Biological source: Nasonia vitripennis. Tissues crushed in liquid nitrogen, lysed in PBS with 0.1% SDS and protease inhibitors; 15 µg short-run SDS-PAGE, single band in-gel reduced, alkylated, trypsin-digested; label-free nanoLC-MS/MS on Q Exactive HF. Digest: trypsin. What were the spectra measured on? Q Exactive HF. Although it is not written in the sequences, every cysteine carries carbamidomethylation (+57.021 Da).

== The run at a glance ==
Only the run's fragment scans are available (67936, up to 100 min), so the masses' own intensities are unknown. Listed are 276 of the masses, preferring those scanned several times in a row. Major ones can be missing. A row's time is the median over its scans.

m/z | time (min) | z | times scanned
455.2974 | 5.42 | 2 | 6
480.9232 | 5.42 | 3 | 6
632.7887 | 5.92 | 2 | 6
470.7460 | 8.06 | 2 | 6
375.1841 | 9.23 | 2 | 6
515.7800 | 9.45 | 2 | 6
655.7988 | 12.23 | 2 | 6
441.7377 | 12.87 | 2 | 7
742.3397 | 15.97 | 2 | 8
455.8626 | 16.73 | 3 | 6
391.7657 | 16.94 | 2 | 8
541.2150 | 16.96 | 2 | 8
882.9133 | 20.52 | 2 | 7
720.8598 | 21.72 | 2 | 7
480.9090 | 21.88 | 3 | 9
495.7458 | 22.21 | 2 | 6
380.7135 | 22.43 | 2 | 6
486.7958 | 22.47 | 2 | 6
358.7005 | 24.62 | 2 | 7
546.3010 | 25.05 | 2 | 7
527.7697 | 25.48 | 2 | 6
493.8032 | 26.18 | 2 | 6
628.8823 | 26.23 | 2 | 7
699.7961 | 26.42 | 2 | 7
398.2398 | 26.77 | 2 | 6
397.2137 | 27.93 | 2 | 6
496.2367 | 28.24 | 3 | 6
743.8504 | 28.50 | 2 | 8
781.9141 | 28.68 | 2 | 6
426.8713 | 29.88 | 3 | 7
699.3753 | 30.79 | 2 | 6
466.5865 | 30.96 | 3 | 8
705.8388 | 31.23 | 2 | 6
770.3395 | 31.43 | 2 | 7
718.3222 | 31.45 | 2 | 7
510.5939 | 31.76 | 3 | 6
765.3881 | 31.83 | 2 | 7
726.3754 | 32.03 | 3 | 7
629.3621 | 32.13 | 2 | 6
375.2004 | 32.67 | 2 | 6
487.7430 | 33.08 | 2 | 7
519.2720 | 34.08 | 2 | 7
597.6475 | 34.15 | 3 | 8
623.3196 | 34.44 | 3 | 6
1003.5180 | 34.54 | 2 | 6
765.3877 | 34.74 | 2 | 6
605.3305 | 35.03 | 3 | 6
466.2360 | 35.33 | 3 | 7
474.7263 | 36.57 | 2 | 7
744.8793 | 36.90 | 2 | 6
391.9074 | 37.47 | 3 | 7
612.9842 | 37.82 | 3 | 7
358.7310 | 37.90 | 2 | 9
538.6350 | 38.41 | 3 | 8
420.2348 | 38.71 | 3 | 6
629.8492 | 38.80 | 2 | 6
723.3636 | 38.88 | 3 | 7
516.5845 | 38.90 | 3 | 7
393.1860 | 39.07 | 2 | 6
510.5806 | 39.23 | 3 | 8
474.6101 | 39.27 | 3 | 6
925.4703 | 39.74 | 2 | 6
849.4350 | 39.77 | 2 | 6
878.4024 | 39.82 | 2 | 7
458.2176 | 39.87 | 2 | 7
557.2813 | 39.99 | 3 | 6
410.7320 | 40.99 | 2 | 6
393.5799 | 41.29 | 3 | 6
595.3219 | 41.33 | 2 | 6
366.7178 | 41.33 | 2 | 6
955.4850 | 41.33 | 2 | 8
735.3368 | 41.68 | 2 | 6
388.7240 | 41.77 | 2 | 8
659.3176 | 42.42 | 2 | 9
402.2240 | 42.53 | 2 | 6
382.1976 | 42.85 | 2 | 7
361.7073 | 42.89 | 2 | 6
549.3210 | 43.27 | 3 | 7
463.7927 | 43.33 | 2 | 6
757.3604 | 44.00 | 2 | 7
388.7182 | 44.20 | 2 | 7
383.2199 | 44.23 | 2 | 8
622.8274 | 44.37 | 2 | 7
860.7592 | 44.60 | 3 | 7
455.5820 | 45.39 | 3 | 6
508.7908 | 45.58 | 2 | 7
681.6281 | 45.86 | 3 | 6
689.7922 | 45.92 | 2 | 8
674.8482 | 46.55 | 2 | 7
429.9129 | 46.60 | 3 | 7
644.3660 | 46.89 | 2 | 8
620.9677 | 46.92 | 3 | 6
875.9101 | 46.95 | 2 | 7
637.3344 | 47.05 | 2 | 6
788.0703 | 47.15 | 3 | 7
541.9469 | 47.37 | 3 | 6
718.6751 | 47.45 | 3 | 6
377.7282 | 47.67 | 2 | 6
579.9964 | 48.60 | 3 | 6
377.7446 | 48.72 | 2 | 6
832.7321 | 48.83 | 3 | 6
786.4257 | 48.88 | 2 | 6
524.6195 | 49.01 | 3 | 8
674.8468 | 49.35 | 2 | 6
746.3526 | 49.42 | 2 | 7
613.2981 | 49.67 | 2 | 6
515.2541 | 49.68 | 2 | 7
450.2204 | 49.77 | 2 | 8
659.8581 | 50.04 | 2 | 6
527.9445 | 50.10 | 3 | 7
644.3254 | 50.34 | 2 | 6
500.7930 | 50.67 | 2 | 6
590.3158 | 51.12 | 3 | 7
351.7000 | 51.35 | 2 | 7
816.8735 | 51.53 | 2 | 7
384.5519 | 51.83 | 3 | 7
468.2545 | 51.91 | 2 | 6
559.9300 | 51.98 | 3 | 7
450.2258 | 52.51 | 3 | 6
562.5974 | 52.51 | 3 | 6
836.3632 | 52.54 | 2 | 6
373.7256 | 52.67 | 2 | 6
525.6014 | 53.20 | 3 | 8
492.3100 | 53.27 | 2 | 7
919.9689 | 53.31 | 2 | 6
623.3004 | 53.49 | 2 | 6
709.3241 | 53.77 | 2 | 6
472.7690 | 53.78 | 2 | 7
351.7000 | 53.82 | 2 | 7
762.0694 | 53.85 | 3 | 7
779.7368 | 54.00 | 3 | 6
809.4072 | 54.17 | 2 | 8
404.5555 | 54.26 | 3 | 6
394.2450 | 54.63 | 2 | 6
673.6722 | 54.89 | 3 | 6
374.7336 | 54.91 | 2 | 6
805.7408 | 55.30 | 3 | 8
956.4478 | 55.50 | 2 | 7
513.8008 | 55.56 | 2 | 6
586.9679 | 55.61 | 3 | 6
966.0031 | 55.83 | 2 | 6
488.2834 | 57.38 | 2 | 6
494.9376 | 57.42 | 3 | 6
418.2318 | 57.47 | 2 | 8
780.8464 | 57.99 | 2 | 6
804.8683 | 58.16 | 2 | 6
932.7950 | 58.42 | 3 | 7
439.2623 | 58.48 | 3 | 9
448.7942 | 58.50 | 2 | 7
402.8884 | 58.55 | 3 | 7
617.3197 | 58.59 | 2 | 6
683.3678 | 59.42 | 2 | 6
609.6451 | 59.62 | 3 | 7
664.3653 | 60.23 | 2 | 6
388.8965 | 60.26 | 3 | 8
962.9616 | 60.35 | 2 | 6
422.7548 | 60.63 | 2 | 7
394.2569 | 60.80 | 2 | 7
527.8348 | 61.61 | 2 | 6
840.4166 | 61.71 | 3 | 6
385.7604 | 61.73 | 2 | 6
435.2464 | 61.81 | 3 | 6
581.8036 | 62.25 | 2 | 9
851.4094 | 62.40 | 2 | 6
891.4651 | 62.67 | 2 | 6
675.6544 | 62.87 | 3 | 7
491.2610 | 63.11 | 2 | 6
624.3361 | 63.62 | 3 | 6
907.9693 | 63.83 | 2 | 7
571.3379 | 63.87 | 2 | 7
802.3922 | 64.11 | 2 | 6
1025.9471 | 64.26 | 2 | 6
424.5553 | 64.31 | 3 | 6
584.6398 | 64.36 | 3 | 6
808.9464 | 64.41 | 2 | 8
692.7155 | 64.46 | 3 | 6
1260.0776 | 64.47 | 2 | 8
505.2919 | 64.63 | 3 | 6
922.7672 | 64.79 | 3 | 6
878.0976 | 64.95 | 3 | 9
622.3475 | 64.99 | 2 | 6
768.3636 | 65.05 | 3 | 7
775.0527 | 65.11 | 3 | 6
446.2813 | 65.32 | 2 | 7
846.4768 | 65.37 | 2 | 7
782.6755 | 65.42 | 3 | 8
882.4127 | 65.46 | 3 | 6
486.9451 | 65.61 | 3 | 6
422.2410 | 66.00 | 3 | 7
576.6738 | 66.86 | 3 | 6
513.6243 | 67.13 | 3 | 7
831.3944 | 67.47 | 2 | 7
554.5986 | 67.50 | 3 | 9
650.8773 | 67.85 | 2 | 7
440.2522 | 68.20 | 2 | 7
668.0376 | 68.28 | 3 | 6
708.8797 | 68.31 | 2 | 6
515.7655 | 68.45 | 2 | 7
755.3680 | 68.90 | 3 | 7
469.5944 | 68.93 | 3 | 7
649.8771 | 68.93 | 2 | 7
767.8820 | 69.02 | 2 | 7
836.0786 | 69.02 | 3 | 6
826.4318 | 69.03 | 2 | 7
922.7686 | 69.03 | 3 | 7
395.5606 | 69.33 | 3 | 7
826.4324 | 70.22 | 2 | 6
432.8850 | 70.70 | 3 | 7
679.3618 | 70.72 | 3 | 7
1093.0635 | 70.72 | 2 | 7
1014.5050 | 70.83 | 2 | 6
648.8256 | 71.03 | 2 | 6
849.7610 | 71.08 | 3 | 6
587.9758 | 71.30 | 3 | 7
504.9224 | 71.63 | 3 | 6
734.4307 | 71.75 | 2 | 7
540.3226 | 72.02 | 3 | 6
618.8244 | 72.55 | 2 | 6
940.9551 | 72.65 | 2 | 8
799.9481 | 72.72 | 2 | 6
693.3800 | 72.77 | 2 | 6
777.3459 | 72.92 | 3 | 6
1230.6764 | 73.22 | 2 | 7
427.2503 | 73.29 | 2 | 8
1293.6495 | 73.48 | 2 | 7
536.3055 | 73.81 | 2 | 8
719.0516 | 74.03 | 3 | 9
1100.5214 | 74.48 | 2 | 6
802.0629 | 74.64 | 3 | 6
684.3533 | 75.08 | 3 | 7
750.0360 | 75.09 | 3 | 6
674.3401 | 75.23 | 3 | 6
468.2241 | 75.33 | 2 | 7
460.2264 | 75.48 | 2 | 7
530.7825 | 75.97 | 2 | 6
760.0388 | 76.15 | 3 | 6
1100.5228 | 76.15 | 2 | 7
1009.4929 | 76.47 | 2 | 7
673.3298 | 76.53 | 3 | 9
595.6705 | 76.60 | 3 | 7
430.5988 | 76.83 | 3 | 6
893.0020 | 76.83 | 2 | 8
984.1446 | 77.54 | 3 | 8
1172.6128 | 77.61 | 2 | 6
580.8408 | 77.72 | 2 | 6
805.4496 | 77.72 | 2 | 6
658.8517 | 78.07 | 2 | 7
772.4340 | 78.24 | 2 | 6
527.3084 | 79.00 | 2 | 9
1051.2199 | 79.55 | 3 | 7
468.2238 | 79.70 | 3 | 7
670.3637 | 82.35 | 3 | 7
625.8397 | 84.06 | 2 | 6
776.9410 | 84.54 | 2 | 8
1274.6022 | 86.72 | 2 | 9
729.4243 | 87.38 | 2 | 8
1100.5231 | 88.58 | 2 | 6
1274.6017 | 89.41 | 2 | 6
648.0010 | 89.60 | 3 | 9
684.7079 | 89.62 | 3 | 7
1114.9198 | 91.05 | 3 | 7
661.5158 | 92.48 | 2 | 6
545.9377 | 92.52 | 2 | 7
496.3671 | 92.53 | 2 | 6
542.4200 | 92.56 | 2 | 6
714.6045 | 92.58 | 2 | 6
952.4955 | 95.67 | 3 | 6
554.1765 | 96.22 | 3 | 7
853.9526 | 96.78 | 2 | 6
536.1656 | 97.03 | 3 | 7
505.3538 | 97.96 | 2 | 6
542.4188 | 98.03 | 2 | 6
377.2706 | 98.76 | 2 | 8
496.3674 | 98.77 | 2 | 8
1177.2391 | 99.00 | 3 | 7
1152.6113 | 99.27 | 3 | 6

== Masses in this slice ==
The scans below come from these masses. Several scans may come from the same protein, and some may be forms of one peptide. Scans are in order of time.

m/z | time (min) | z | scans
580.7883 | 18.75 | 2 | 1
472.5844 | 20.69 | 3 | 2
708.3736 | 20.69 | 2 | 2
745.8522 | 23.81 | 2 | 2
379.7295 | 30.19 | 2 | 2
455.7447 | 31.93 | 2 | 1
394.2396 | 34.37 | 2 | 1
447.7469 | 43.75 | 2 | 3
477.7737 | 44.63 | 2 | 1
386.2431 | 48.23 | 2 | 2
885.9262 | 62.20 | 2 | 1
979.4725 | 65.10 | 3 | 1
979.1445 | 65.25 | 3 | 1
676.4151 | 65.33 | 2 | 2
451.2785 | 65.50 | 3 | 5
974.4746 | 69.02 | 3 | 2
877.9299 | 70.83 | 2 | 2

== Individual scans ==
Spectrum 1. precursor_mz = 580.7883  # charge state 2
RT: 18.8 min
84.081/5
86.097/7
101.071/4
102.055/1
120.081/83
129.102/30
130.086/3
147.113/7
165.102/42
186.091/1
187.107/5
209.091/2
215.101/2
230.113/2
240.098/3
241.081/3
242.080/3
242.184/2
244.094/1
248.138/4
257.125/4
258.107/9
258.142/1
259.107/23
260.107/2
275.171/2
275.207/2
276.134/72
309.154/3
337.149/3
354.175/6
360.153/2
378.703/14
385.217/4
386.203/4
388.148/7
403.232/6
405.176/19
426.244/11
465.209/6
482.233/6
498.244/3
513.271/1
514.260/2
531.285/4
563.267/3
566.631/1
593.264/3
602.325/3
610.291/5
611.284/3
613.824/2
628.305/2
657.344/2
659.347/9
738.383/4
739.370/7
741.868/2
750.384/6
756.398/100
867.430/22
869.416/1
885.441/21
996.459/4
Peptide call: FQEPGAQQQK [99%]
Protein: Solute carrier family 12 member 6 (A0A7M7H4X5)
Peak annotations: [(147.113, "y1"), (275.171, "y2"), (403.232, "y3"), (531.285, "y4"), (602.325, "y5"), (659.347, "y6"), (756.398, "y7"), (378.703, "y7^2+"), (885.441, "y8"), (276.134, "b2"), (405.176, "b3"), (129.102, "y1-H2O"), (130.086, "y1-NH3"), (258.142, "y2-NH3"), (385.217, "y3-H2O"), (386.203, "y3-NH3"), (514.260, "y4-NH3"), (739.370, "y7-NH3"), (867.430, "y8-H2O"), (498.244, "y9-H2O^2+"), (259.107, "b2-NH3"), (388.148, "b3-NH3"), (996.459, "b9-H2O"), (248.138, "a2"), (230.113, "internal-QE-CO"), (240.098, "internal-QE-H2O"), (257.125, "internal-QQ"), (258.107, "internal-QE"), (354.175, "internal-PGAQ"), (482.233, "internal-PGAQQ"), (610.291, "internal-PGAQQQ"), (84.081, "Imm-K-NH3"), (101.071, "Imm-Q"), (102.055, "Imm-E"), (120.081, "Imm-F")]

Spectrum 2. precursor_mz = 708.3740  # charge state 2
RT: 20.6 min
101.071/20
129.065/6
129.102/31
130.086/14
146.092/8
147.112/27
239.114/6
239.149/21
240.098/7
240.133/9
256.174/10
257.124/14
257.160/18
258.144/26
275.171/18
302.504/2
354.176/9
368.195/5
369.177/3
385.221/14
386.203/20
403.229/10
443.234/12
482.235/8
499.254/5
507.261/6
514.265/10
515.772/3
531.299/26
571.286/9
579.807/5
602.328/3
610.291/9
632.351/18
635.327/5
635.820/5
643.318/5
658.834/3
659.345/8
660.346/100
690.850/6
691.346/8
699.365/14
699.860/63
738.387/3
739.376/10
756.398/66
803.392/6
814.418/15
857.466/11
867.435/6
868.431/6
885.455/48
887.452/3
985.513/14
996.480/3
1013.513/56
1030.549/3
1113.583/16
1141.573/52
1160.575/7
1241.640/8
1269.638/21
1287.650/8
Against scan 1, the neutral mass is about 255.17 Da heavier. Recurring here: that scan's y1, y2, y3, y5, y6 and y7. Moved by the same mass: that scan's b2 to 531.299 (b4 here), b3 to 660.346 (b5 here).
Peptide call: VRFQEPGAQQQK [90%]; alternatively VRQFEPGAQQQK [10%]
The order of two neighbouring residues is in doubt.
Protein: Solute carrier family 12 member 6 (A0A7M7H4X5)
Peak annotations, taking the likeliest candidate: [(147.112, "y1"), (275.171, "y2"), (403.229, "y3"), (602.328, "y5"), (659.345, "y6"), (756.398, "y7"), (1160.575, "y10"), (658.834, "y11^2+"), (256.174, "b2"), (531.299, "b4"), (660.346, "b5"), (814.418, "b7"), (885.455, "b8"), (443.234, "b8^2+"), (1013.513, "b9"), (507.261, "b9^2+"), (1141.573, "b10"), (571.286, "b10^2+"), (1269.638, "b11"), (129.102, "y1-H2O"), (130.086, "y1-NH3"), (257.160, "y2-H2O"), (258.144, "y2-NH3"), (385.221, "y3-H2O"), (386.203, "y3-NH3"), (514.265, "y4-NH3"), (239.149, "b2-NH3"), (643.318, "b5-NH3"), (868.431, "b8-NH3"), (996.480, "b9-NH3"), (632.351, "a5"), (857.466, "a8"), (985.513, "a9"), (1113.583, "a10"), (1241.640, "a11"), (699.365, "precursor-H2O^2+"), (699.860, "precursor-NH3^2+"), (129.065, "internal-GA"), (257.124, "internal-QQ"), (354.176, "internal-PGAQ"), (482.235, "internal-PGAQQ"), (610.291, "internal-PGAQQQ"), (101.071, "Imm-Q")]

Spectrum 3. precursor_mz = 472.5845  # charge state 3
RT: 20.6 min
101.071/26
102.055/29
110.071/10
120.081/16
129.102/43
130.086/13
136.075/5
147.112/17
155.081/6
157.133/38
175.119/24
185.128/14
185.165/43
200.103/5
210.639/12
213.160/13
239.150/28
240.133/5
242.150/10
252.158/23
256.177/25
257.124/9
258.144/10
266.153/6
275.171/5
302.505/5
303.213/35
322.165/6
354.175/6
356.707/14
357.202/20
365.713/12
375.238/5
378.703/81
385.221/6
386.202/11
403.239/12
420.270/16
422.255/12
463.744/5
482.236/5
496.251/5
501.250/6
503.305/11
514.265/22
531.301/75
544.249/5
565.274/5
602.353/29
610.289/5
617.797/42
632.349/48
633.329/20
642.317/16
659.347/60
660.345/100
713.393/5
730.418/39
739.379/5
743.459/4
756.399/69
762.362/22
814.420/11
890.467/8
The same neutral mass as scan 2, at another charge and at about the same time. Recurring here: that scan's b2, b4, b5, b7, y1, y2, y6 and y7.
Peptide call: VRFQEPGAQQQK [99%]
Protein: Solute carrier family 12 member 6 (A0A7M7H4X5)
Peak annotations: [(147.112, "y1"), (275.171, "y2"), (659.347, "y6"), (756.399, "y7"), (378.703, "y7^2+"), (256.177, "b2"), (531.301, "b4"), (266.153, "b4^2+"), (660.345, "b5"), (814.420, "b7"), (129.102, "y1-H2O"), (130.086, "y1-NH3"), (258.144, "y2-NH3"), (385.221, "y3-H2O"), (386.202, "y3-NH3"), (514.265, "y4-NH3"), (642.317, "y6-NH3"), (239.150, "b2-NH3"), (120.081, "b2-NH3^2+"), (322.165, "b5-NH3^2+"), (503.305, "a4"), (632.349, "a5"), (155.081, "internal-PG"), (200.103, "internal-AQ"), (257.124, "internal-QQ"), (354.175, "internal-PGAQ"), (482.236, "internal-PGAQQ"), (610.289, "internal-PGAQQQ"), (101.071, "Imm-Q"), (102.055, "Imm-E")]

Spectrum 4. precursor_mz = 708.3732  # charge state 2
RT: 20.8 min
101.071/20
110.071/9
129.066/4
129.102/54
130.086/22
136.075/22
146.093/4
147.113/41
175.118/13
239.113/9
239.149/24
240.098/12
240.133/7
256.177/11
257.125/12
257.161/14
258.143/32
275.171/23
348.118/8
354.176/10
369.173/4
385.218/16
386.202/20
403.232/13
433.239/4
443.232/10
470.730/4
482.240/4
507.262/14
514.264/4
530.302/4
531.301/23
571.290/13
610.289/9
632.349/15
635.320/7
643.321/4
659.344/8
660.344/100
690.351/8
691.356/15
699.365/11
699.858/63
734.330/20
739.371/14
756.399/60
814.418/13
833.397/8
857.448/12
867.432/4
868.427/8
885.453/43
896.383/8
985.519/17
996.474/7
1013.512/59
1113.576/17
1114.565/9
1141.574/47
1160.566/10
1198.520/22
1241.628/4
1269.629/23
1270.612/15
The same neutral mass as scan 3, at another charge and at about the same time. The peaks in common include scan 3's b2, b4, b5, b7, y1, y2, y6 and y7.
Peptide call: VRFQEPGAQQQK [98%]
Protein: Solute carrier family 12 member 6 (A0A7M7H4X5)
Peak annotations: [(147.113, "y1"), (275.171, "y2"), (403.232, "y3"), (659.344, "y6"), (756.399, "y7"), (1160.566, "y10"), (256.177, "b2"), (531.301, "b4"), (660.344, "b5"), (814.418, "b7"), (885.453, "b8"), (443.232, "b8^2+"), (1013.512, "b9"), (507.262, "b9^2+"), (1141.574, "b10"), (571.290, "b10^2+"), (1269.629, "b11"), (635.320, "b11^2+"), (129.102, "y1-H2O"), (130.086, "y1-NH3"), (257.161, "y2-H2O"), (258.143, "y2-NH3"), (385.218, "y3-H2O"), (386.202, "y3-NH3"), (514.264, "y4-NH3"), (739.371, "y7-NH3"), (239.149, "b2-NH3"), (643.321, "b5-NH3"), (868.427, "b8-NH3"), (632.349, "a5"), (985.519, "a9"), (1113.576, "a10"), (699.365, "precursor-H2O^2+"), (699.858, "precursor-NH3^2+"), (129.066, "internal-GA"), (257.125, "internal-QQ"), (354.176, "internal-PGAQ"), (610.289, "internal-PGAQQQ"), (101.071, "Imm-Q")]

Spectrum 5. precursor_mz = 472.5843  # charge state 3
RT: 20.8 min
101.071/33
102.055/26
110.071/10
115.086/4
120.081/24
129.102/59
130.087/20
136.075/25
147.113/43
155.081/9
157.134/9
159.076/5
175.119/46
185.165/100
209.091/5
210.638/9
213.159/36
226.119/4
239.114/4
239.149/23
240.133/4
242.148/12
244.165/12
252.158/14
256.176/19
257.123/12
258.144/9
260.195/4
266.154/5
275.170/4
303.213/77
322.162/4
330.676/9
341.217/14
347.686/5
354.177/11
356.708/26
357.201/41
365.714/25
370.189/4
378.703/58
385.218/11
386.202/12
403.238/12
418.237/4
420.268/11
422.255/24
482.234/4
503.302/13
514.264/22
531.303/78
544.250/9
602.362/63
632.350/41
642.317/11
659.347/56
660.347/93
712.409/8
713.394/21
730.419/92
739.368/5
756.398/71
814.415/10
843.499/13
Same precursor as scan 3 and at about the same time. Recurring here: that scan's b4^2+, b5, b7, y1, y2, y6, y7 and y7^2+.
Peptide call: VRFQEPGAQQQK [99%]
Protein: Solute carrier family 12 member 6 (A0A7M7H4X5)
Peak annotations: [(147.113, "y1"), (275.170, "y2"), (659.347, "y6"), (756.398, "y7"), (378.703, "y7^2+"), (256.176, "b2"), (531.303, "b4"), (266.154, "b4^2+"), (660.347, "b5"), (330.676, "b5^2+"), (814.415, "b7"), (129.102, "y1-H2O"), (130.087, "y1-NH3"), (258.144, "y2-NH3"), (385.218, "y3-H2O"), (386.202, "y3-NH3"), (514.264, "y4-NH3"), (642.317, "y6-NH3"), (739.368, "y7-NH3"), (370.189, "y7-NH3^2+"), (239.149, "b2-NH3"), (120.081, "b2-NH3^2+"), (322.162, "b5-NH3^2+"), (632.350, "a5"), (226.119, "internal-PGA"), (257.123, "internal-GAQ"), (354.177, "internal-PGAQ"), (482.234, "internal-PGAQQ"), (101.071, "Imm-Q"), (102.055, "Imm-E")]
Likely co-fragmented peptide: VLQALDKR [z=2] - y1 175.119, b2 213.159, y2 303.213, b3 341.217, y3 418.237, y5 602.362, y6 730.419, y7 843.499

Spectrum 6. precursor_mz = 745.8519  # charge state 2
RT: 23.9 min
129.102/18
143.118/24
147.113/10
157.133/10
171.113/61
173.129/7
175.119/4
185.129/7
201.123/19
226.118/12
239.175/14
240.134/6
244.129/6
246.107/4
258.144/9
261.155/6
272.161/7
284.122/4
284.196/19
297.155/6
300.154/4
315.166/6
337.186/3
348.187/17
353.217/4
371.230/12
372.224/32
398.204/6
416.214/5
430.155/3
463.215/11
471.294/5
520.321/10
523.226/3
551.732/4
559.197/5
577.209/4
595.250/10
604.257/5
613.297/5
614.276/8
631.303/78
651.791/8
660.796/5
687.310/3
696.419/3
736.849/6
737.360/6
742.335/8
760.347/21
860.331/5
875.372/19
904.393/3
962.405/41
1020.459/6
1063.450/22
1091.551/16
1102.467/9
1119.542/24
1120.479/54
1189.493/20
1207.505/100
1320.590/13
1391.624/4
Peptide call: VAISGTSDEPADSNK [99%]
Protein: Solute carrier family 12 member 6 (A0A7M7H4X5)
Peak annotations: [(147.113, "y1"), (261.155, "y2"), (348.187, "y3"), (463.215, "y4"), (631.303, "y6"), (760.347, "y7"), (875.372, "y8"), (962.405, "y9"), (1063.450, "y10"), (1120.479, "y11"), (1207.505, "y12"), (604.257, "y12^2+"), (1320.590, "y13"), (660.796, "y13^2+"), (1391.624, "y14"), (171.113, "b2"), (284.196, "b3"), (371.230, "b4"), (129.102, "y1-H2O"), (244.129, "y2-NH3"), (613.297, "y6-H2O"), (614.276, "y6-NH3"), (742.335, "y7-H2O"), (523.226, "y10-H2O^2+"), (1102.467, "y11-H2O"), (551.732, "y11-H2O^2+"), (1189.493, "y12-H2O"), (595.250, "y12-H2O^2+"), (651.791, "y13-H2O^2+"), (687.310, "y14-H2O^2+"), (353.217, "b4-H2O"), (143.118, "a2"), (736.849, "precursor-H2O^2+"), (157.133, "internal-AI-CO"), (173.129, "internal-IS-CO"), (185.129, "internal-AI"), (201.123, "internal-IS"), (240.134, "internal-ISG-H2O"), (246.107, "internal-SGT"), (258.144, "internal-ISG"), (272.161, "internal-AIS"), (284.122, "internal-PAD")]

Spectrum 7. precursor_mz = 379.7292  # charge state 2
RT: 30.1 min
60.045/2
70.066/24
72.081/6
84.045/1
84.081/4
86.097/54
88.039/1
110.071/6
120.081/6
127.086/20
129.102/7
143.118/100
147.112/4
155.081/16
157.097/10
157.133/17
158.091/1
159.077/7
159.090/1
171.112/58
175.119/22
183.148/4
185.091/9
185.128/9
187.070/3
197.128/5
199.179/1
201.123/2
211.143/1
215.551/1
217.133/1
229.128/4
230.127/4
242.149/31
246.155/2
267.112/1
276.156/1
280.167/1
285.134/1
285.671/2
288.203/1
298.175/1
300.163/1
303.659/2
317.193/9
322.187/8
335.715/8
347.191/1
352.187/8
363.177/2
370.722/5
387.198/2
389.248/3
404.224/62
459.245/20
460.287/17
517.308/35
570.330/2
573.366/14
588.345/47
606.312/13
Peptide call: GLALSAAR [99%]
Protein: Solute carrier family 12 member 6 (A0A7M7H4X5)
Peak annotations: [(175.119, "y1"), (246.155, "y2"), (317.193, "y3"), (404.224, "y4"), (517.308, "y5"), (588.345, "y6"), (171.112, "b2"), (242.149, "b3"), (158.091, "y1-NH3"), (229.128, "y2-NH3"), (300.163, "y3-NH3"), (387.198, "y4-NH3"), (570.330, "y6-H2O"), (285.671, "y6-H2O^2+"), (143.118, "a2"), (370.722, "precursor-H2O^2+"), (157.133, "internal-LA-CO"), (159.077, "internal-SA"), (185.128, "internal-LA"), (201.123, "internal-LS"), (60.045, "Imm-S"), (86.097, "Imm-L/I")]

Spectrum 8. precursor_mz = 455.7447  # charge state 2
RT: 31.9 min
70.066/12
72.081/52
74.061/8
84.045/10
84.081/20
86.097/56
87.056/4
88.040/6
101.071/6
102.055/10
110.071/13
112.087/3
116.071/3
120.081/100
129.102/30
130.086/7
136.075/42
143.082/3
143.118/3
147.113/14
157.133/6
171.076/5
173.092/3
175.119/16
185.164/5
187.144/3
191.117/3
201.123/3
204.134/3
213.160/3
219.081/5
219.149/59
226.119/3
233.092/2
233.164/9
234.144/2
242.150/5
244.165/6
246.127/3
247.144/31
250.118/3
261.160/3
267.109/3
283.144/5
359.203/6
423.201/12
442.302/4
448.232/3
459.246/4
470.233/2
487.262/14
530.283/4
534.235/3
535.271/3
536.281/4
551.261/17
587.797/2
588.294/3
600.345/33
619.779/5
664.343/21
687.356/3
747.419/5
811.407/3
Peptide call: VFLQTM(ox)R [99%]
Protein: Solute carrier family 12 member 6 (A0A7M7H4X5)
Peak annotations: [(175.119, "y1"), (423.201, "y3"), (551.261, "y4"), (664.343, "y5"), (811.407, "y6"), (247.144, "b2"), (359.203, "y3-CH4SO"), (487.262, "y4-CH4SO"), (534.235, "y4-NH3"), (600.345, "y5-CH4SO"), (747.419, "y6-CH4SO"), (219.149, "a2"), (233.164, "internal-FL-CO"), (242.150, "internal-LQ"), (261.160, "internal-FL"), (72.081, "Imm-V"), (74.061, "Imm-T"), (84.045, "Imm-Q-NH3"), (86.097, "Imm-L/I"), (101.071, "Imm-Q"), (112.087, "Imm-R-NH3"), (120.081, "Imm-F")]

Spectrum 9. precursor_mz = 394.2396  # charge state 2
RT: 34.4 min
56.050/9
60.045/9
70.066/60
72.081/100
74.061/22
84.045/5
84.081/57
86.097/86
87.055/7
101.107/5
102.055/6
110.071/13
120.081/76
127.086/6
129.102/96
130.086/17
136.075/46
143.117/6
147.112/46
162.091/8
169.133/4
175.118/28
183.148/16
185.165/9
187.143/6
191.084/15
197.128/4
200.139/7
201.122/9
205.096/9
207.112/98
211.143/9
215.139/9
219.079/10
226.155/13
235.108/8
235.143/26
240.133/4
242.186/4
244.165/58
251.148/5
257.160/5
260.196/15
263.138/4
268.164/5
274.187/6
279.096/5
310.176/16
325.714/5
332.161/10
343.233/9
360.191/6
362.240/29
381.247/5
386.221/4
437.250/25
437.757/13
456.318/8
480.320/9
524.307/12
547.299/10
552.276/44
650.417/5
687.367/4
Peptide call: M(ox)ALIVPK [99%]
Protein: Solute carrier family 12 member 6 (A0A7M7H4X5)
Peak annotations: [(147.112, "y1"), (244.165, "y2"), (343.233, "y3"), (456.318, "y4"), (219.079, "b2"), (332.161, "b3"), (129.102, "y1-H2O"), (130.086, "y1-NH3"), (226.155, "y2-H2O"), (268.164, "b3-CH4SO"), (381.247, "b4-CH4SO"), (480.320, "b5-CH4SO"), (191.084, "a2"), (362.240, "precursor-CH4SO^2+"), (70.066, "Imm-P"), (72.081, "Imm-V"), (84.081, "Imm-K-NH3"), (86.097, "Imm-L/I"), (101.107, "Imm-K")]

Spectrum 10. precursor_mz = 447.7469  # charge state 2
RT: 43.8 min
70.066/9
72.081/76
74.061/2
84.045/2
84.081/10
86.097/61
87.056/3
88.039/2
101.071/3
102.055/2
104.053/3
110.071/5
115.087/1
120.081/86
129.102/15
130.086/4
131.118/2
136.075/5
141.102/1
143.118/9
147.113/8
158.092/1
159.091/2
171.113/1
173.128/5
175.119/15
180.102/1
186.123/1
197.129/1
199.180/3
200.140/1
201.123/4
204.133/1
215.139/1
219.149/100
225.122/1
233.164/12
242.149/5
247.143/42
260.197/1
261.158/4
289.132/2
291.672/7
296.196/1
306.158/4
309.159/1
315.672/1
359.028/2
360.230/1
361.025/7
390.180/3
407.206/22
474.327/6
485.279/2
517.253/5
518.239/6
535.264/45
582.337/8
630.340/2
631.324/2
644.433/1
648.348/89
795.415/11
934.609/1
Against scan 8, the neutral mass is about 16.00 Da lighter. Shared peaks include that scan's b2 and y1. Moved by the same mass: that scan's y3 to 407.206, y4 to 535.264, y5 to 648.348, y6 to 795.415.
Peptide call: VFLQTMR [99%]
Protein: Solute carrier family 12 member 6 (A0A7M7H4X5)
Peak annotations: [(175.119, "y1"), (306.158, "y2"), (407.206, "y3"), (535.264, "y4"), (648.348, "y5"), (795.415, "y6"), (247.143, "b2"), (360.230, "b3"), (158.092, "y1-NH3"), (289.132, "y2-NH3"), (390.180, "y3-NH3"), (517.253, "y4-H2O"), (518.239, "y4-NH3"), (630.340, "y5-H2O"), (631.324, "y5-NH3"), (315.672, "y5-H2O^2+"), (219.149, "a2"), (233.164, "internal-FL-CO"), (242.149, "internal-LQ"), (261.158, "internal-FL"), (72.081, "Imm-V"), (74.061, "Imm-T"), (84.045, "Imm-Q-NH3"), (86.097, "Imm-L/I"), (101.071, "Imm-Q"), (104.053, "Imm-M"), (120.081, "Imm-F")]

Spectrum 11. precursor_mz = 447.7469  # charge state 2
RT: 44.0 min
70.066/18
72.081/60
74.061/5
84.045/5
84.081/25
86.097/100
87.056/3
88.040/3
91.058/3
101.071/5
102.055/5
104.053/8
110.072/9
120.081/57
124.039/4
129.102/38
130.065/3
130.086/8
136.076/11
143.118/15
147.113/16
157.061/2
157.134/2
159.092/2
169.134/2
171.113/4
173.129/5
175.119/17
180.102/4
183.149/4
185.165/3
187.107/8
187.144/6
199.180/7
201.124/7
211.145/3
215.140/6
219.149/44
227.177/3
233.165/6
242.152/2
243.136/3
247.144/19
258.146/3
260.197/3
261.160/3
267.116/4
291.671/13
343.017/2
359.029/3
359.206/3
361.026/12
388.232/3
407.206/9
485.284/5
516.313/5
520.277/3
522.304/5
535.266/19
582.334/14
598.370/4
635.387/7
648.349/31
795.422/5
Same precursor as scan 10 and at about the same time. The peaks in common include that scan's b2, y1, y3, y4, y5 and y6.
Peptide call: VFLQTMR [99%]
Protein: Solute carrier family 12 member 6 (A0A7M7H4X5)
Peak annotations: [(175.119, "y1"), (407.206, "y3"), (535.266, "y4"), (648.349, "y5"), (795.422, "y6"), (247.144, "b2"), (219.149, "a2"), (233.165, "internal-FL-CO"), (242.152, "internal-LQ"), (261.160, "internal-FL"), (72.081, "Imm-V"), (74.061, "Imm-T"), (84.045, "Imm-Q-NH3"), (86.097, "Imm-L/I"), (101.071, "Imm-Q"), (104.053, "Imm-M"), (120.081, "Imm-F")]

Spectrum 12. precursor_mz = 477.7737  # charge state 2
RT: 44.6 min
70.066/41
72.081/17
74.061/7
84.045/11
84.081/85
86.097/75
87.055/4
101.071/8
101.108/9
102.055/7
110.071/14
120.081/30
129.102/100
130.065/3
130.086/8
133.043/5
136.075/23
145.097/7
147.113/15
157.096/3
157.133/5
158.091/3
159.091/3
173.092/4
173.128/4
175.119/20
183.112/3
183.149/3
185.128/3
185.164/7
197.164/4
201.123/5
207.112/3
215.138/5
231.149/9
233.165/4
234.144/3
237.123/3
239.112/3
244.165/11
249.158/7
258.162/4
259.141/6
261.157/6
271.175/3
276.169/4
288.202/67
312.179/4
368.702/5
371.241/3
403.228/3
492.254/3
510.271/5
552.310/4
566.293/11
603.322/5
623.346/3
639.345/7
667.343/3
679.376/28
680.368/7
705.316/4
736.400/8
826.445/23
Peptide call: KFLYDLR [99%]
Protein: Solute carrier family 12 member 6 (A0A7M7H4X5)
Peak annotations: [(175.119, "y1"), (288.202, "y2"), (403.228, "y3"), (566.293, "y4"), (679.376, "y5"), (826.445, "y6"), (276.169, "b2"), (552.310, "b4"), (667.343, "b5"), (158.091, "y1-NH3"), (271.175, "y2-NH3"), (258.162, "b2-H2O"), (259.141, "b2-NH3"), (371.241, "b3-H2O"), (101.108, "a1"), (639.345, "a5"), (84.081, "Imm-K-NH3"), (86.097, "Imm-L/I"), (120.081, "Imm-F"), (136.075, "Imm-Y")]

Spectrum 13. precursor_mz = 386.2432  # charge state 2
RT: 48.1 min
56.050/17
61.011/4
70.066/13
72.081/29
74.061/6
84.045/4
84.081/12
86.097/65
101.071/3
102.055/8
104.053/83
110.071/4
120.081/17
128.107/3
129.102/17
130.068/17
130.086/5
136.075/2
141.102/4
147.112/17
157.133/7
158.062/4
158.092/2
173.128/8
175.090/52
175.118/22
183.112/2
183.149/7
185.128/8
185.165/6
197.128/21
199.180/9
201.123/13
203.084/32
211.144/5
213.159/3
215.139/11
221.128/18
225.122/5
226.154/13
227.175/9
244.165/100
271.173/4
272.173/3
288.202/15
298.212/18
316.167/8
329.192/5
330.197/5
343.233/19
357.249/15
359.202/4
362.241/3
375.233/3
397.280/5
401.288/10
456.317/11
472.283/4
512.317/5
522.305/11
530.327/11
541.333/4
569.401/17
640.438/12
Relative to scan 9, the neutral mass is about 15.99 Da lighter. The peaks in common include scan 9's y1, y2, y3 and y4. Shifted by that mass: that scan's b2 to 203.084, b3 to 316.167.
Peptide call: MALIVPK [99%]
Protein: Solute carrier family 12 member 6 (A0A7M7H4X5)
Peak annotations: [(147.112, "y1"), (244.165, "y2"), (343.233, "y3"), (456.317, "y4"), (569.401, "y5"), (640.438, "y6"), (203.084, "b2"), (316.167, "b3"), (129.102, "y1-H2O"), (130.086, "y1-NH3"), (226.154, "y2-H2O"), (175.090, "a2"), (157.133, "internal-AL-CO"), (185.128, "internal-AL"), (185.165, "internal-IV-CO"), (197.128, "internal-VP"), (199.180, "internal-LI-CO"), (213.159, "internal-IV"), (227.175, "internal-LI"), (298.212, "internal-ALI"), (397.280, "internal-ALIV"), (70.066, "Imm-P"), (72.081, "Imm-V"), (84.081, "Imm-K-NH3"), (86.097, "Imm-L/I"), (104.053, "Imm-M")]

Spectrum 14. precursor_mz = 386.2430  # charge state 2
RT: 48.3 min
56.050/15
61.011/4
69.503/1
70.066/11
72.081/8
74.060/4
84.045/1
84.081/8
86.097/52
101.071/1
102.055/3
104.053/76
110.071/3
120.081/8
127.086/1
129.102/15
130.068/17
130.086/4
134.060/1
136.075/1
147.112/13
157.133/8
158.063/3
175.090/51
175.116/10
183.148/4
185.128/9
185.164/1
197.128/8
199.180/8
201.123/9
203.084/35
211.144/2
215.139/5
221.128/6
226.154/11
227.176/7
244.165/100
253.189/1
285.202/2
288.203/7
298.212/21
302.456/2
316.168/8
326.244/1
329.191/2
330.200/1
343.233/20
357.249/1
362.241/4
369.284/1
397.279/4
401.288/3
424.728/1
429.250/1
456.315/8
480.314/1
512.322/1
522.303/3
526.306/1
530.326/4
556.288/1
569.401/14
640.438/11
The same precursor as scan 13 and at about the same time. Shared peaks include that scan's b2, b3, y1, y2, y3, y4, y5 and y6.
Peptide call: MALIVPK [99%]
Protein: Solute carrier family 12 member 6 (A0A7M7H4X5)
Peak annotations: [(147.112, "y1"), (244.165, "y2"), (343.233, "y3"), (456.315, "y4"), (569.401, "y5"), (285.202, "y5^2+"), (640.438, "y6"), (203.084, "b2"), (316.168, "b3"), (429.250, "b4"), (129.102, "y1-H2O"), (130.086, "y1-NH3"), (226.154, "y2-H2O"), (175.090, "a2"), (157.133, "internal-AL-CO"), (185.128, "internal-AL"), (197.128, "internal-VP"), (199.180, "internal-LI-CO"), (227.176, "internal-LI"), (298.212, "internal-ALI"), (326.244, "internal-LIV"), (397.279, "internal-ALIV"), (70.066, "Imm-P"), (72.081, "Imm-V"), (84.081, "Imm-K-NH3"), (86.097, "Imm-L/I"), (104.053, "Imm-M")]

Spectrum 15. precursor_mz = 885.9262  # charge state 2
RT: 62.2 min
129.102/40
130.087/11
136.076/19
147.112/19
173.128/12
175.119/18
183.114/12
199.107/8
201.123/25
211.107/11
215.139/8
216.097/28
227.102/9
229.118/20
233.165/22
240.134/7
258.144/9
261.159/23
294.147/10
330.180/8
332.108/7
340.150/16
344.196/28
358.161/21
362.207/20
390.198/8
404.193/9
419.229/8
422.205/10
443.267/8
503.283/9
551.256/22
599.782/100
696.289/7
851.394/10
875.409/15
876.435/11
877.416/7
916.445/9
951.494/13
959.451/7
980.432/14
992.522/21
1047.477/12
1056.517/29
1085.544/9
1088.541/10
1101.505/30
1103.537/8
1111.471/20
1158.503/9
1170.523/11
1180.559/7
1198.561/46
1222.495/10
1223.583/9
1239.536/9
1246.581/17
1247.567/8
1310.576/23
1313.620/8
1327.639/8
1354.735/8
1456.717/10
Peptide call: IFTVAQMEDNSIQM(ox)K [99%]
Protein: Solute carrier family 12 member 6 (A0A7M7H4X5)
Peak annotations: [(147.112, "y1"), (294.147, "y2"), (422.205, "y3"), (851.394, "y7"), (980.432, "y8"), (1111.471, "y9"), (1239.536, "y10"), (1310.576, "y11"), (261.159, "b2"), (362.207, "b3"), (129.102, "y1-H2O"), (130.087, "y1-NH3"), (404.193, "y3-H2O"), (1047.477, "y9-CH4SO"), (1222.495, "y10-NH3"), (344.196, "b3-H2O"), (443.267, "b4-H2O"), (233.165, "a2"), (419.229, "internal-FTVA")]

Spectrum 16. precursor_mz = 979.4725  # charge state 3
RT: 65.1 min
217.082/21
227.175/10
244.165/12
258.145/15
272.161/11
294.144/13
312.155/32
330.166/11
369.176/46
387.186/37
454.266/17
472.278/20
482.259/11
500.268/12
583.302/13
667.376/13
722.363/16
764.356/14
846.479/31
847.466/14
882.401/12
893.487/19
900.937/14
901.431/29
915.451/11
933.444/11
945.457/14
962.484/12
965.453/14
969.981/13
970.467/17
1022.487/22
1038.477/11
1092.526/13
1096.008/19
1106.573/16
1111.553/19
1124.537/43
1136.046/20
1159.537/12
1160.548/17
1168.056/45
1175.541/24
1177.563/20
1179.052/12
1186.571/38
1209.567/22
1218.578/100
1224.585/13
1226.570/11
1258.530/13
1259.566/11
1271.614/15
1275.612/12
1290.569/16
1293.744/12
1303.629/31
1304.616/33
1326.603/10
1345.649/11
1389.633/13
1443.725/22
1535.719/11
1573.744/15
Peptide call: ESIGITSGFNEVQAIVDHHHQNM(ox)EVK isolated at M+1 [99%]
Protein: Solute carrier family 12 member 6 (A0A7M7H4X5)
Peak annotations: [(764.356, "y6"), (901.431, "y7"), (1038.477, "y8"), (1175.541, "y9"), (1290.569, "y10"), (1389.633, "y11"), (1573.744, "y13"), (900.937, "y15^2+"), (965.453, "y16^2+"), (1022.487, "y17^2+"), (1096.008, "y18^2+"), (1124.537, "y19^2+"), (1168.056, "y20^2+"), (1218.578, "y21^2+"), (1303.629, "y23^2+"), (217.082, "b2"), (330.166, "b3"), (387.186, "b4"), (500.268, "b5"), (1226.570, "y10-CH4SO"), (1092.526, "y19-CH4SO^2+"), (1136.046, "y20-CH4SO^2+"), (1159.537, "y20-NH3^2+"), (1186.571, "y21-CH4SO^2+"), (1209.567, "y21-H2O^2+"), (312.155, "b3-H2O"), (369.176, "b4-H2O"), (482.259, "b5-H2O"), (583.302, "b6-H2O"), (1345.649, "b13-NH3"), (472.278, "a5"), (258.145, "internal-SIG"), (272.161, "internal-GIT")]

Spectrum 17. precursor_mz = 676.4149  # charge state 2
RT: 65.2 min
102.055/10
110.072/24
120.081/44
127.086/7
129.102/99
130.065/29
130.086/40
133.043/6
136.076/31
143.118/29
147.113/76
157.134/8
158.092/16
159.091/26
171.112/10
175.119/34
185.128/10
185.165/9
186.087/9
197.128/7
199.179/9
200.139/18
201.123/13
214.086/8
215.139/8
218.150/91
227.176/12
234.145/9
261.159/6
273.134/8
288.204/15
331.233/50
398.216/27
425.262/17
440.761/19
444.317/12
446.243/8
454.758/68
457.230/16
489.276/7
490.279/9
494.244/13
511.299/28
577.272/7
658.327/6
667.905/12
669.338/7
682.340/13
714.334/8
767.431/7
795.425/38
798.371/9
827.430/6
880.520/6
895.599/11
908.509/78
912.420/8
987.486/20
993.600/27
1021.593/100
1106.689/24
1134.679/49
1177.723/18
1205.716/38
Peptide call: NWRPQILILAK [99%]
Protein: Solute carrier family 12 member 6 (A0A7M7H4X5)
Peak annotations: [(147.113, "y1"), (218.150, "y2"), (331.233, "y3"), (444.317, "y4"), (895.599, "y8"), (457.230, "b3"), (682.340, "b5"), (795.425, "b6"), (398.216, "b6^2+"), (908.509, "b7"), (454.758, "b7^2+"), (1021.593, "b8"), (511.299, "b8^2+"), (1134.679, "b9"), (1205.716, "b10"), (129.102, "y1-H2O"), (130.086, "y1-NH3"), (200.139, "y2-H2O"), (201.123, "y2-NH3"), (446.243, "b7-NH3^2+"), (273.134, "a2"), (767.431, "a6"), (880.520, "a7"), (993.600, "a8"), (1106.689, "a9"), (1177.723, "a10"), (667.905, "precursor-NH3^2+"), (157.134, "internal-LA-CO"), (185.128, "internal-LA"), (199.179, "internal-IL-CO"), (227.176, "internal-IL"), (159.091, "Imm-W")]

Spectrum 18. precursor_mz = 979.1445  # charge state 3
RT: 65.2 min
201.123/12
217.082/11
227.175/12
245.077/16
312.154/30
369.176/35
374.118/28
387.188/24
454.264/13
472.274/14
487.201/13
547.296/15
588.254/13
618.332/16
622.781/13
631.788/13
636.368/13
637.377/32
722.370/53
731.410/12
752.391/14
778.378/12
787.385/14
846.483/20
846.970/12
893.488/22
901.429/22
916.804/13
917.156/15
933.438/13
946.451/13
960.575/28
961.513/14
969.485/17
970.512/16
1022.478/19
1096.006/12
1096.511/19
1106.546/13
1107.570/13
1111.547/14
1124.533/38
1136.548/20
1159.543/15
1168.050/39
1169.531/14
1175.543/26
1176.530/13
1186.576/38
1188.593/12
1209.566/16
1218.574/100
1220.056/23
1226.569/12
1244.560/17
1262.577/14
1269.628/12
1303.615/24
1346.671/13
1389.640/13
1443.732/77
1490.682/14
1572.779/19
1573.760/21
Peptide call: ESIGITSGFNEVQAIVDHHHQNM(ox)EVK [90%]
Protein: Solute carrier family 12 member 6 (A0A7M7H4X5)
Peak annotations: [(901.429, "y7"), (1175.543, "y9"), (1389.640, "y11"), (1573.760, "y13"), (787.385, "y13^2+"), (1022.478, "y17^2+"), (1096.006, "y18^2+"), (1124.533, "y19^2+"), (1168.050, "y20^2+"), (1218.574, "y21^2+"), (1303.615, "y23^2+"), (217.082, "b2"), (387.188, "b4"), (1111.547, "y9-CH4SO"), (1226.569, "y10-CH4SO"), (778.378, "y13-H2O^2+"), (1159.543, "y20-NH3^2+"), (1186.576, "y21-CH4SO^2+"), (1209.566, "y21-H2O^2+"), (312.154, "b3-H2O"), (369.176, "b4-H2O"), (1096.511, "y18^2+ iso1")]

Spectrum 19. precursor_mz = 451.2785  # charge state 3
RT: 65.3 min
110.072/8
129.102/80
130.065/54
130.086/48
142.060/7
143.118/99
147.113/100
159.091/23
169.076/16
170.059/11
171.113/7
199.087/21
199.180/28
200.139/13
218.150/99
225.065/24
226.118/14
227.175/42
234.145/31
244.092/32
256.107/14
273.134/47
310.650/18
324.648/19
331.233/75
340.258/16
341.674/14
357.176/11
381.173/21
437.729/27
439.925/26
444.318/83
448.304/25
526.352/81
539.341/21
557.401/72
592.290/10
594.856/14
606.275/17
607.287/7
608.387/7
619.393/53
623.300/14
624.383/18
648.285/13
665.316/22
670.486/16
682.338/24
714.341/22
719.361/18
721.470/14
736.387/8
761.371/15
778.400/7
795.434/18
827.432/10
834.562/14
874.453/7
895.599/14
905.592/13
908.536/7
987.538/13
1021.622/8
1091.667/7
The same neutral mass as scan 17, at another charge and at about the same time. Shared peaks include scan 17's b5, y1, y2, y3, y4 and y8.
Peptide call: NWRPQILILAK [99%]
Protein: Solute carrier family 12 member 6 (A0A7M7H4X5)
Peak annotations: [(147.113, "y1"), (218.150, "y2"), (331.233, "y3"), (444.318, "y4"), (557.401, "y5"), (670.486, "y6"), (895.599, "y8"), (448.304, "y8^2+"), (526.352, "y9^2+"), (619.393, "y10^2+"), (682.338, "b5"), (341.674, "b5^2+"), (129.102, "y1-H2O"), (130.086, "y1-NH3"), (200.139, "y2-H2O"), (665.316, "b5-NH3"), (778.400, "b6-NH3"), (273.134, "a2"), (199.180, "internal-IL-CO"), (226.118, "internal-PQ"), (227.175, "internal-IL"), (340.258, "internal-ILI"), (159.091, "Imm-W")]

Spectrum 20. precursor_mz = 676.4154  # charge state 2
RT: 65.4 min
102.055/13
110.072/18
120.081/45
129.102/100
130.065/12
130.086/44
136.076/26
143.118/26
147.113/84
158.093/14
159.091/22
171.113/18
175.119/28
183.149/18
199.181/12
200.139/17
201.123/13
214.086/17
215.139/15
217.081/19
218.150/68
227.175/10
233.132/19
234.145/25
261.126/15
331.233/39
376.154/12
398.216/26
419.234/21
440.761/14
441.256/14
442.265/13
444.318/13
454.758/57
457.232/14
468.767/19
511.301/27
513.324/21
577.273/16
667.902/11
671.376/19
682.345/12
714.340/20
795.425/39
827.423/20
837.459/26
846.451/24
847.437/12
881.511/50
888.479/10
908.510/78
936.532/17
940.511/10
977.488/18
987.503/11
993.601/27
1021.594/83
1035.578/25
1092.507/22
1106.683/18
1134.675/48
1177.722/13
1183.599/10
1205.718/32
The same precursor as scan 17 and at about the same time. Recurring here: that scan's b8, b8^2+, b9, b10, y1, y2, y3 and y4.
Peptide call: NWRPQILILAK [99%]
Protein: Solute carrier family 12 member 6 (A0A7M7H4X5)
Peak annotations: [(147.113, "y1"), (218.150, "y2"), (331.233, "y3"), (444.318, "y4"), (457.232, "b3"), (682.345, "b5"), (795.425, "b6"), (398.216, "b6^2+"), (908.510, "b7"), (454.758, "b7^2+"), (1021.594, "b8"), (511.301, "b8^2+"), (1134.675, "b9"), (1205.718, "b10"), (129.102, "y1-H2O"), (130.086, "y1-NH3"), (200.139, "y2-H2O"), (201.123, "y2-NH3"), (993.601, "a8"), (1106.683, "a9"), (1177.722, "a10"), (667.902, "precursor-NH3^2+"), (199.181, "internal-IL-CO"), (227.175, "internal-IL"), (159.091, "Imm-W")]
Likely co-fragmented peptide: VRAGEPINVVIPITGAPTPK [z=3] - y4 442.265, y7 671.376, b8 837.459, y9 881.511, b9 936.532

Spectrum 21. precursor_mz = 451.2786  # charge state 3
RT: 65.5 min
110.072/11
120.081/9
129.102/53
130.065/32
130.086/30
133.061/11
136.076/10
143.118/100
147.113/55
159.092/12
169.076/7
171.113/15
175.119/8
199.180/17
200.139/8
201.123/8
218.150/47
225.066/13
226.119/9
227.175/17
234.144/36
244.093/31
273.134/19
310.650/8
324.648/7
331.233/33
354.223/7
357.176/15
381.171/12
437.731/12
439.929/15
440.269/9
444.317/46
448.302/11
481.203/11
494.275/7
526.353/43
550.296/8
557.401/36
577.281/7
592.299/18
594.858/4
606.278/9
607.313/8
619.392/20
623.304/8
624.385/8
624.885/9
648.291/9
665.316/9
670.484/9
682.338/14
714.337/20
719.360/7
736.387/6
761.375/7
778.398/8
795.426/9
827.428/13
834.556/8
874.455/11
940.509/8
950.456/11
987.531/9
Same precursor as scan 19 and at about the same time. Shared peaks include scan 19's y2, y3, y4, y5, y6, y8^2+, y9^2+ and y10^2+.
Peptide call: NWRPQILILAK [99%]
Protein: Solute carrier family 12 member 6 (A0A7M7H4X5)
Peak annotations: [(147.113, "y1"), (218.150, "y2"), (331.233, "y3"), (444.317, "y4"), (557.401, "y5"), (670.484, "y6"), (448.302, "y8^2+"), (526.353, "y9^2+"), (619.392, "y10^2+"), (682.338, "b5"), (795.426, "b6"), (129.102, "y1-H2O"), (130.086, "y1-NH3"), (200.139, "y2-H2O"), (201.123, "y2-NH3"), (665.316, "b5-NH3"), (778.398, "b6-NH3"), (273.134, "a2"), (159.092, "Imm-W")]

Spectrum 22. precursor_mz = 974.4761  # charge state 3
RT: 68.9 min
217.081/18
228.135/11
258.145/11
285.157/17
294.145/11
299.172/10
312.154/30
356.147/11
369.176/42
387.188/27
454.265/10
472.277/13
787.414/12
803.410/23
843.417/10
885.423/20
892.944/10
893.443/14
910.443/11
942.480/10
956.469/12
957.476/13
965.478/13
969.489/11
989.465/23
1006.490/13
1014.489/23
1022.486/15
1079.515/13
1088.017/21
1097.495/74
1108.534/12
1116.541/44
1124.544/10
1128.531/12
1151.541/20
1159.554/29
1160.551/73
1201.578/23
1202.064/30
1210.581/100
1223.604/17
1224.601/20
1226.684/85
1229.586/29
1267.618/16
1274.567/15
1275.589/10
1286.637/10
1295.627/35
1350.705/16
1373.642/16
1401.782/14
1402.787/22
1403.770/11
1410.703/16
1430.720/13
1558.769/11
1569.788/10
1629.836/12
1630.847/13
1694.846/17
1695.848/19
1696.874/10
Peptide call: ESIGITSGFNEVQAIVDHHHQNMEVK isolated at M+2 [99%]
Protein: Solute carrier family 12 member 6 (A0A7M7H4X5)
Peak annotations: [(885.423, "y7"), (1022.486, "y8"), (1159.554, "y9"), (1274.567, "y10"), (1373.642, "y11"), (843.417, "y14^2+"), (892.944, "y15^2+"), (957.476, "y16^2+"), (1014.489, "y17^2+"), (1088.017, "y18^2+"), (1116.541, "y19^2+"), (1210.581, "y21^2+"), (1295.627, "y23^2+"), (217.081, "b2"), (387.188, "b4"), (1006.490, "b10"), (1079.515, "y18-NH3^2+"), (1151.541, "y20-NH3^2+"), (1201.578, "y21-H2O^2+"), (1202.064, "y21-NH3^2+"), (1286.637, "y23-H2O^2+"), (312.154, "b3-H2O"), (369.176, "b4-H2O"), (989.465, "b10-NH3"), (228.135, "internal-VQ"), (258.145, "internal-SIG"), (299.172, "internal-VQA"), (893.443, "y15^2+ iso1"), (1160.551, "y9 iso1")]

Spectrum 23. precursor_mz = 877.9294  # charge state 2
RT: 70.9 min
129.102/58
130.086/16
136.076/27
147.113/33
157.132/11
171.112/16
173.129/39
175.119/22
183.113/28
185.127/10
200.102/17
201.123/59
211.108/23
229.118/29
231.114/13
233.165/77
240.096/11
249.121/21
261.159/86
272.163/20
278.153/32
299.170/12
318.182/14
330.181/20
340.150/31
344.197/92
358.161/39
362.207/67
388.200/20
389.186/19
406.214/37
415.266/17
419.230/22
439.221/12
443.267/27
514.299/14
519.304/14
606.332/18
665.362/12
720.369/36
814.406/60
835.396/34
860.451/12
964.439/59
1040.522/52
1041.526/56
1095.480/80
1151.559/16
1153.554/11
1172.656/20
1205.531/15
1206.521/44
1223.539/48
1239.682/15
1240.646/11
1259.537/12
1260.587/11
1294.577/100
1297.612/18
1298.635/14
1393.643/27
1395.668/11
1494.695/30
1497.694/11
Relative to scan 15, the neutral mass is about 15.99 Da lighter. Shared peaks include that scan's b2, b3 and y1. Moved by the same mass: that scan's y2 to 278.153, y3 to 406.214, y7 to 835.396, y8 to 964.439, y9 to 1095.480.
Peptide call: IFTVAQMEDNSIQMK [99%]
Protein: Solute carrier family 12 member 6 (A0A7M7H4X5)
Peak annotations: [(147.113, "y1"), (278.153, "y2"), (406.214, "y3"), (606.332, "y5"), (720.369, "y6"), (835.396, "y7"), (964.439, "y8"), (1095.480, "y9"), (1223.539, "y10"), (1294.577, "y11"), (1393.643, "y12"), (1494.695, "y13"), (261.159, "b2"), (362.207, "b3"), (129.102, "y1-H2O"), (130.086, "y1-NH3"), (388.200, "y3-H2O"), (389.186, "y3-NH3"), (1205.531, "y10-H2O"), (1206.521, "y10-NH3"), (344.197, "b3-H2O"), (443.267, "b4-H2O"), (514.299, "b5-H2O"), (233.165, "a2"), (171.112, "internal-VA"), (173.129, "internal-TV-CO"), (183.113, "internal-TV-H2O"), (200.102, "internal-AQ"), (201.123, "internal-TV"), (231.114, "internal-FT-H2O"), (249.121, "internal-FT"), (299.170, "internal-VAQ"), (419.230, "internal-FTVA")]

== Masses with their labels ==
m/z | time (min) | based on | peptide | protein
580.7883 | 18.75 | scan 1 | FQEPGAQQQK | Solute carrier family 12 member 6 (A0A7M7H4X5)
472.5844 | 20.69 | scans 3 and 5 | VRFQEPGAQQQK | Solute carrier family 12 member 6 (A0A7M7H4X5)
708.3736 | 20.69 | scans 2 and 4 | VRFQEPGAQQQK | Solute carrier family 12 member 6 (A0A7M7H4X5)
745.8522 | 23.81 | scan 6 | VAISGTSDEPADSNK | Solute carrier family 12 member 6 (A0A7M7H4X5)
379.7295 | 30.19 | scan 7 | GLALSAAR | Solute carrier family 12 member 6 (A0A7M7H4X5)
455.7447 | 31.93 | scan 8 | VFLQTM(ox)R | Solute carrier family 12 member 6 (A0A7M7H4X5)
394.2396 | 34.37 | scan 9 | M(ox)ALIVPK | Solute carrier family 12 member 6 (A0A7M7H4X5)
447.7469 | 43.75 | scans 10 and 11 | VFLQTMR | Solute carrier family 12 member 6 (A0A7M7H4X5)
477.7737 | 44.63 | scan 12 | KFLYDLR | Solute carrier family 12 member 6 (A0A7M7H4X5)
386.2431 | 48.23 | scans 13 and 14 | MALIVPK | Solute carrier family 12 member 6 (A0A7M7H4X5)
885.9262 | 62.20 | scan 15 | IFTVAQMEDNSIQM(ox)K | Solute carrier family 12 member 6 (A0A7M7H4X5)
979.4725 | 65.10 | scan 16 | ESIGITSGFNEVQAIVDHHHQNM(ox)EVK isolated at M+1 | Solute carrier family 12 member 6 (A0A7M7H4X5)
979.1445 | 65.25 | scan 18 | ESIGITSGFNEVQAIVDHHHQNM(ox)EVK | Solute carrier family 12 member 6 (A0A7M7H4X5)
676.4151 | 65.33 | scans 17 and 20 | NWRPQILILAK | Solute carrier family 12 member 6 (A0A7M7H4X5)
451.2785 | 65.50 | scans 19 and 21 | NWRPQILILAK | Solute carrier family 12 member 6 (A0A7M7H4X5)
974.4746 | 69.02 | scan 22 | ESIGITSGFNEVQAIVDHHHQNMEVK isolated at M+2 | Solute carrier family 12 member 6 (A0A7M7H4X5)
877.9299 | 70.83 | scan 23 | IFTVAQMEDNSIQMK | Solute carrier family 12 member 6 (A0A7M7H4X5)

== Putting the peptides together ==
- Scans 1, 2, 3, 4, 5, 6, 7, 8, 9, 10, 11, 12, 13, 14, 15, 16, 17, 18, 19, 20, 21, 22 and 23: 10 peptides of Solute carrier family 12 member 6 (A0A7M7H4X5). These scans cover residues 698-705, 720-730, 841-847, 854-860, 908-922, 927-933, 975-1000 and 1004-1030 of its 1177 residues.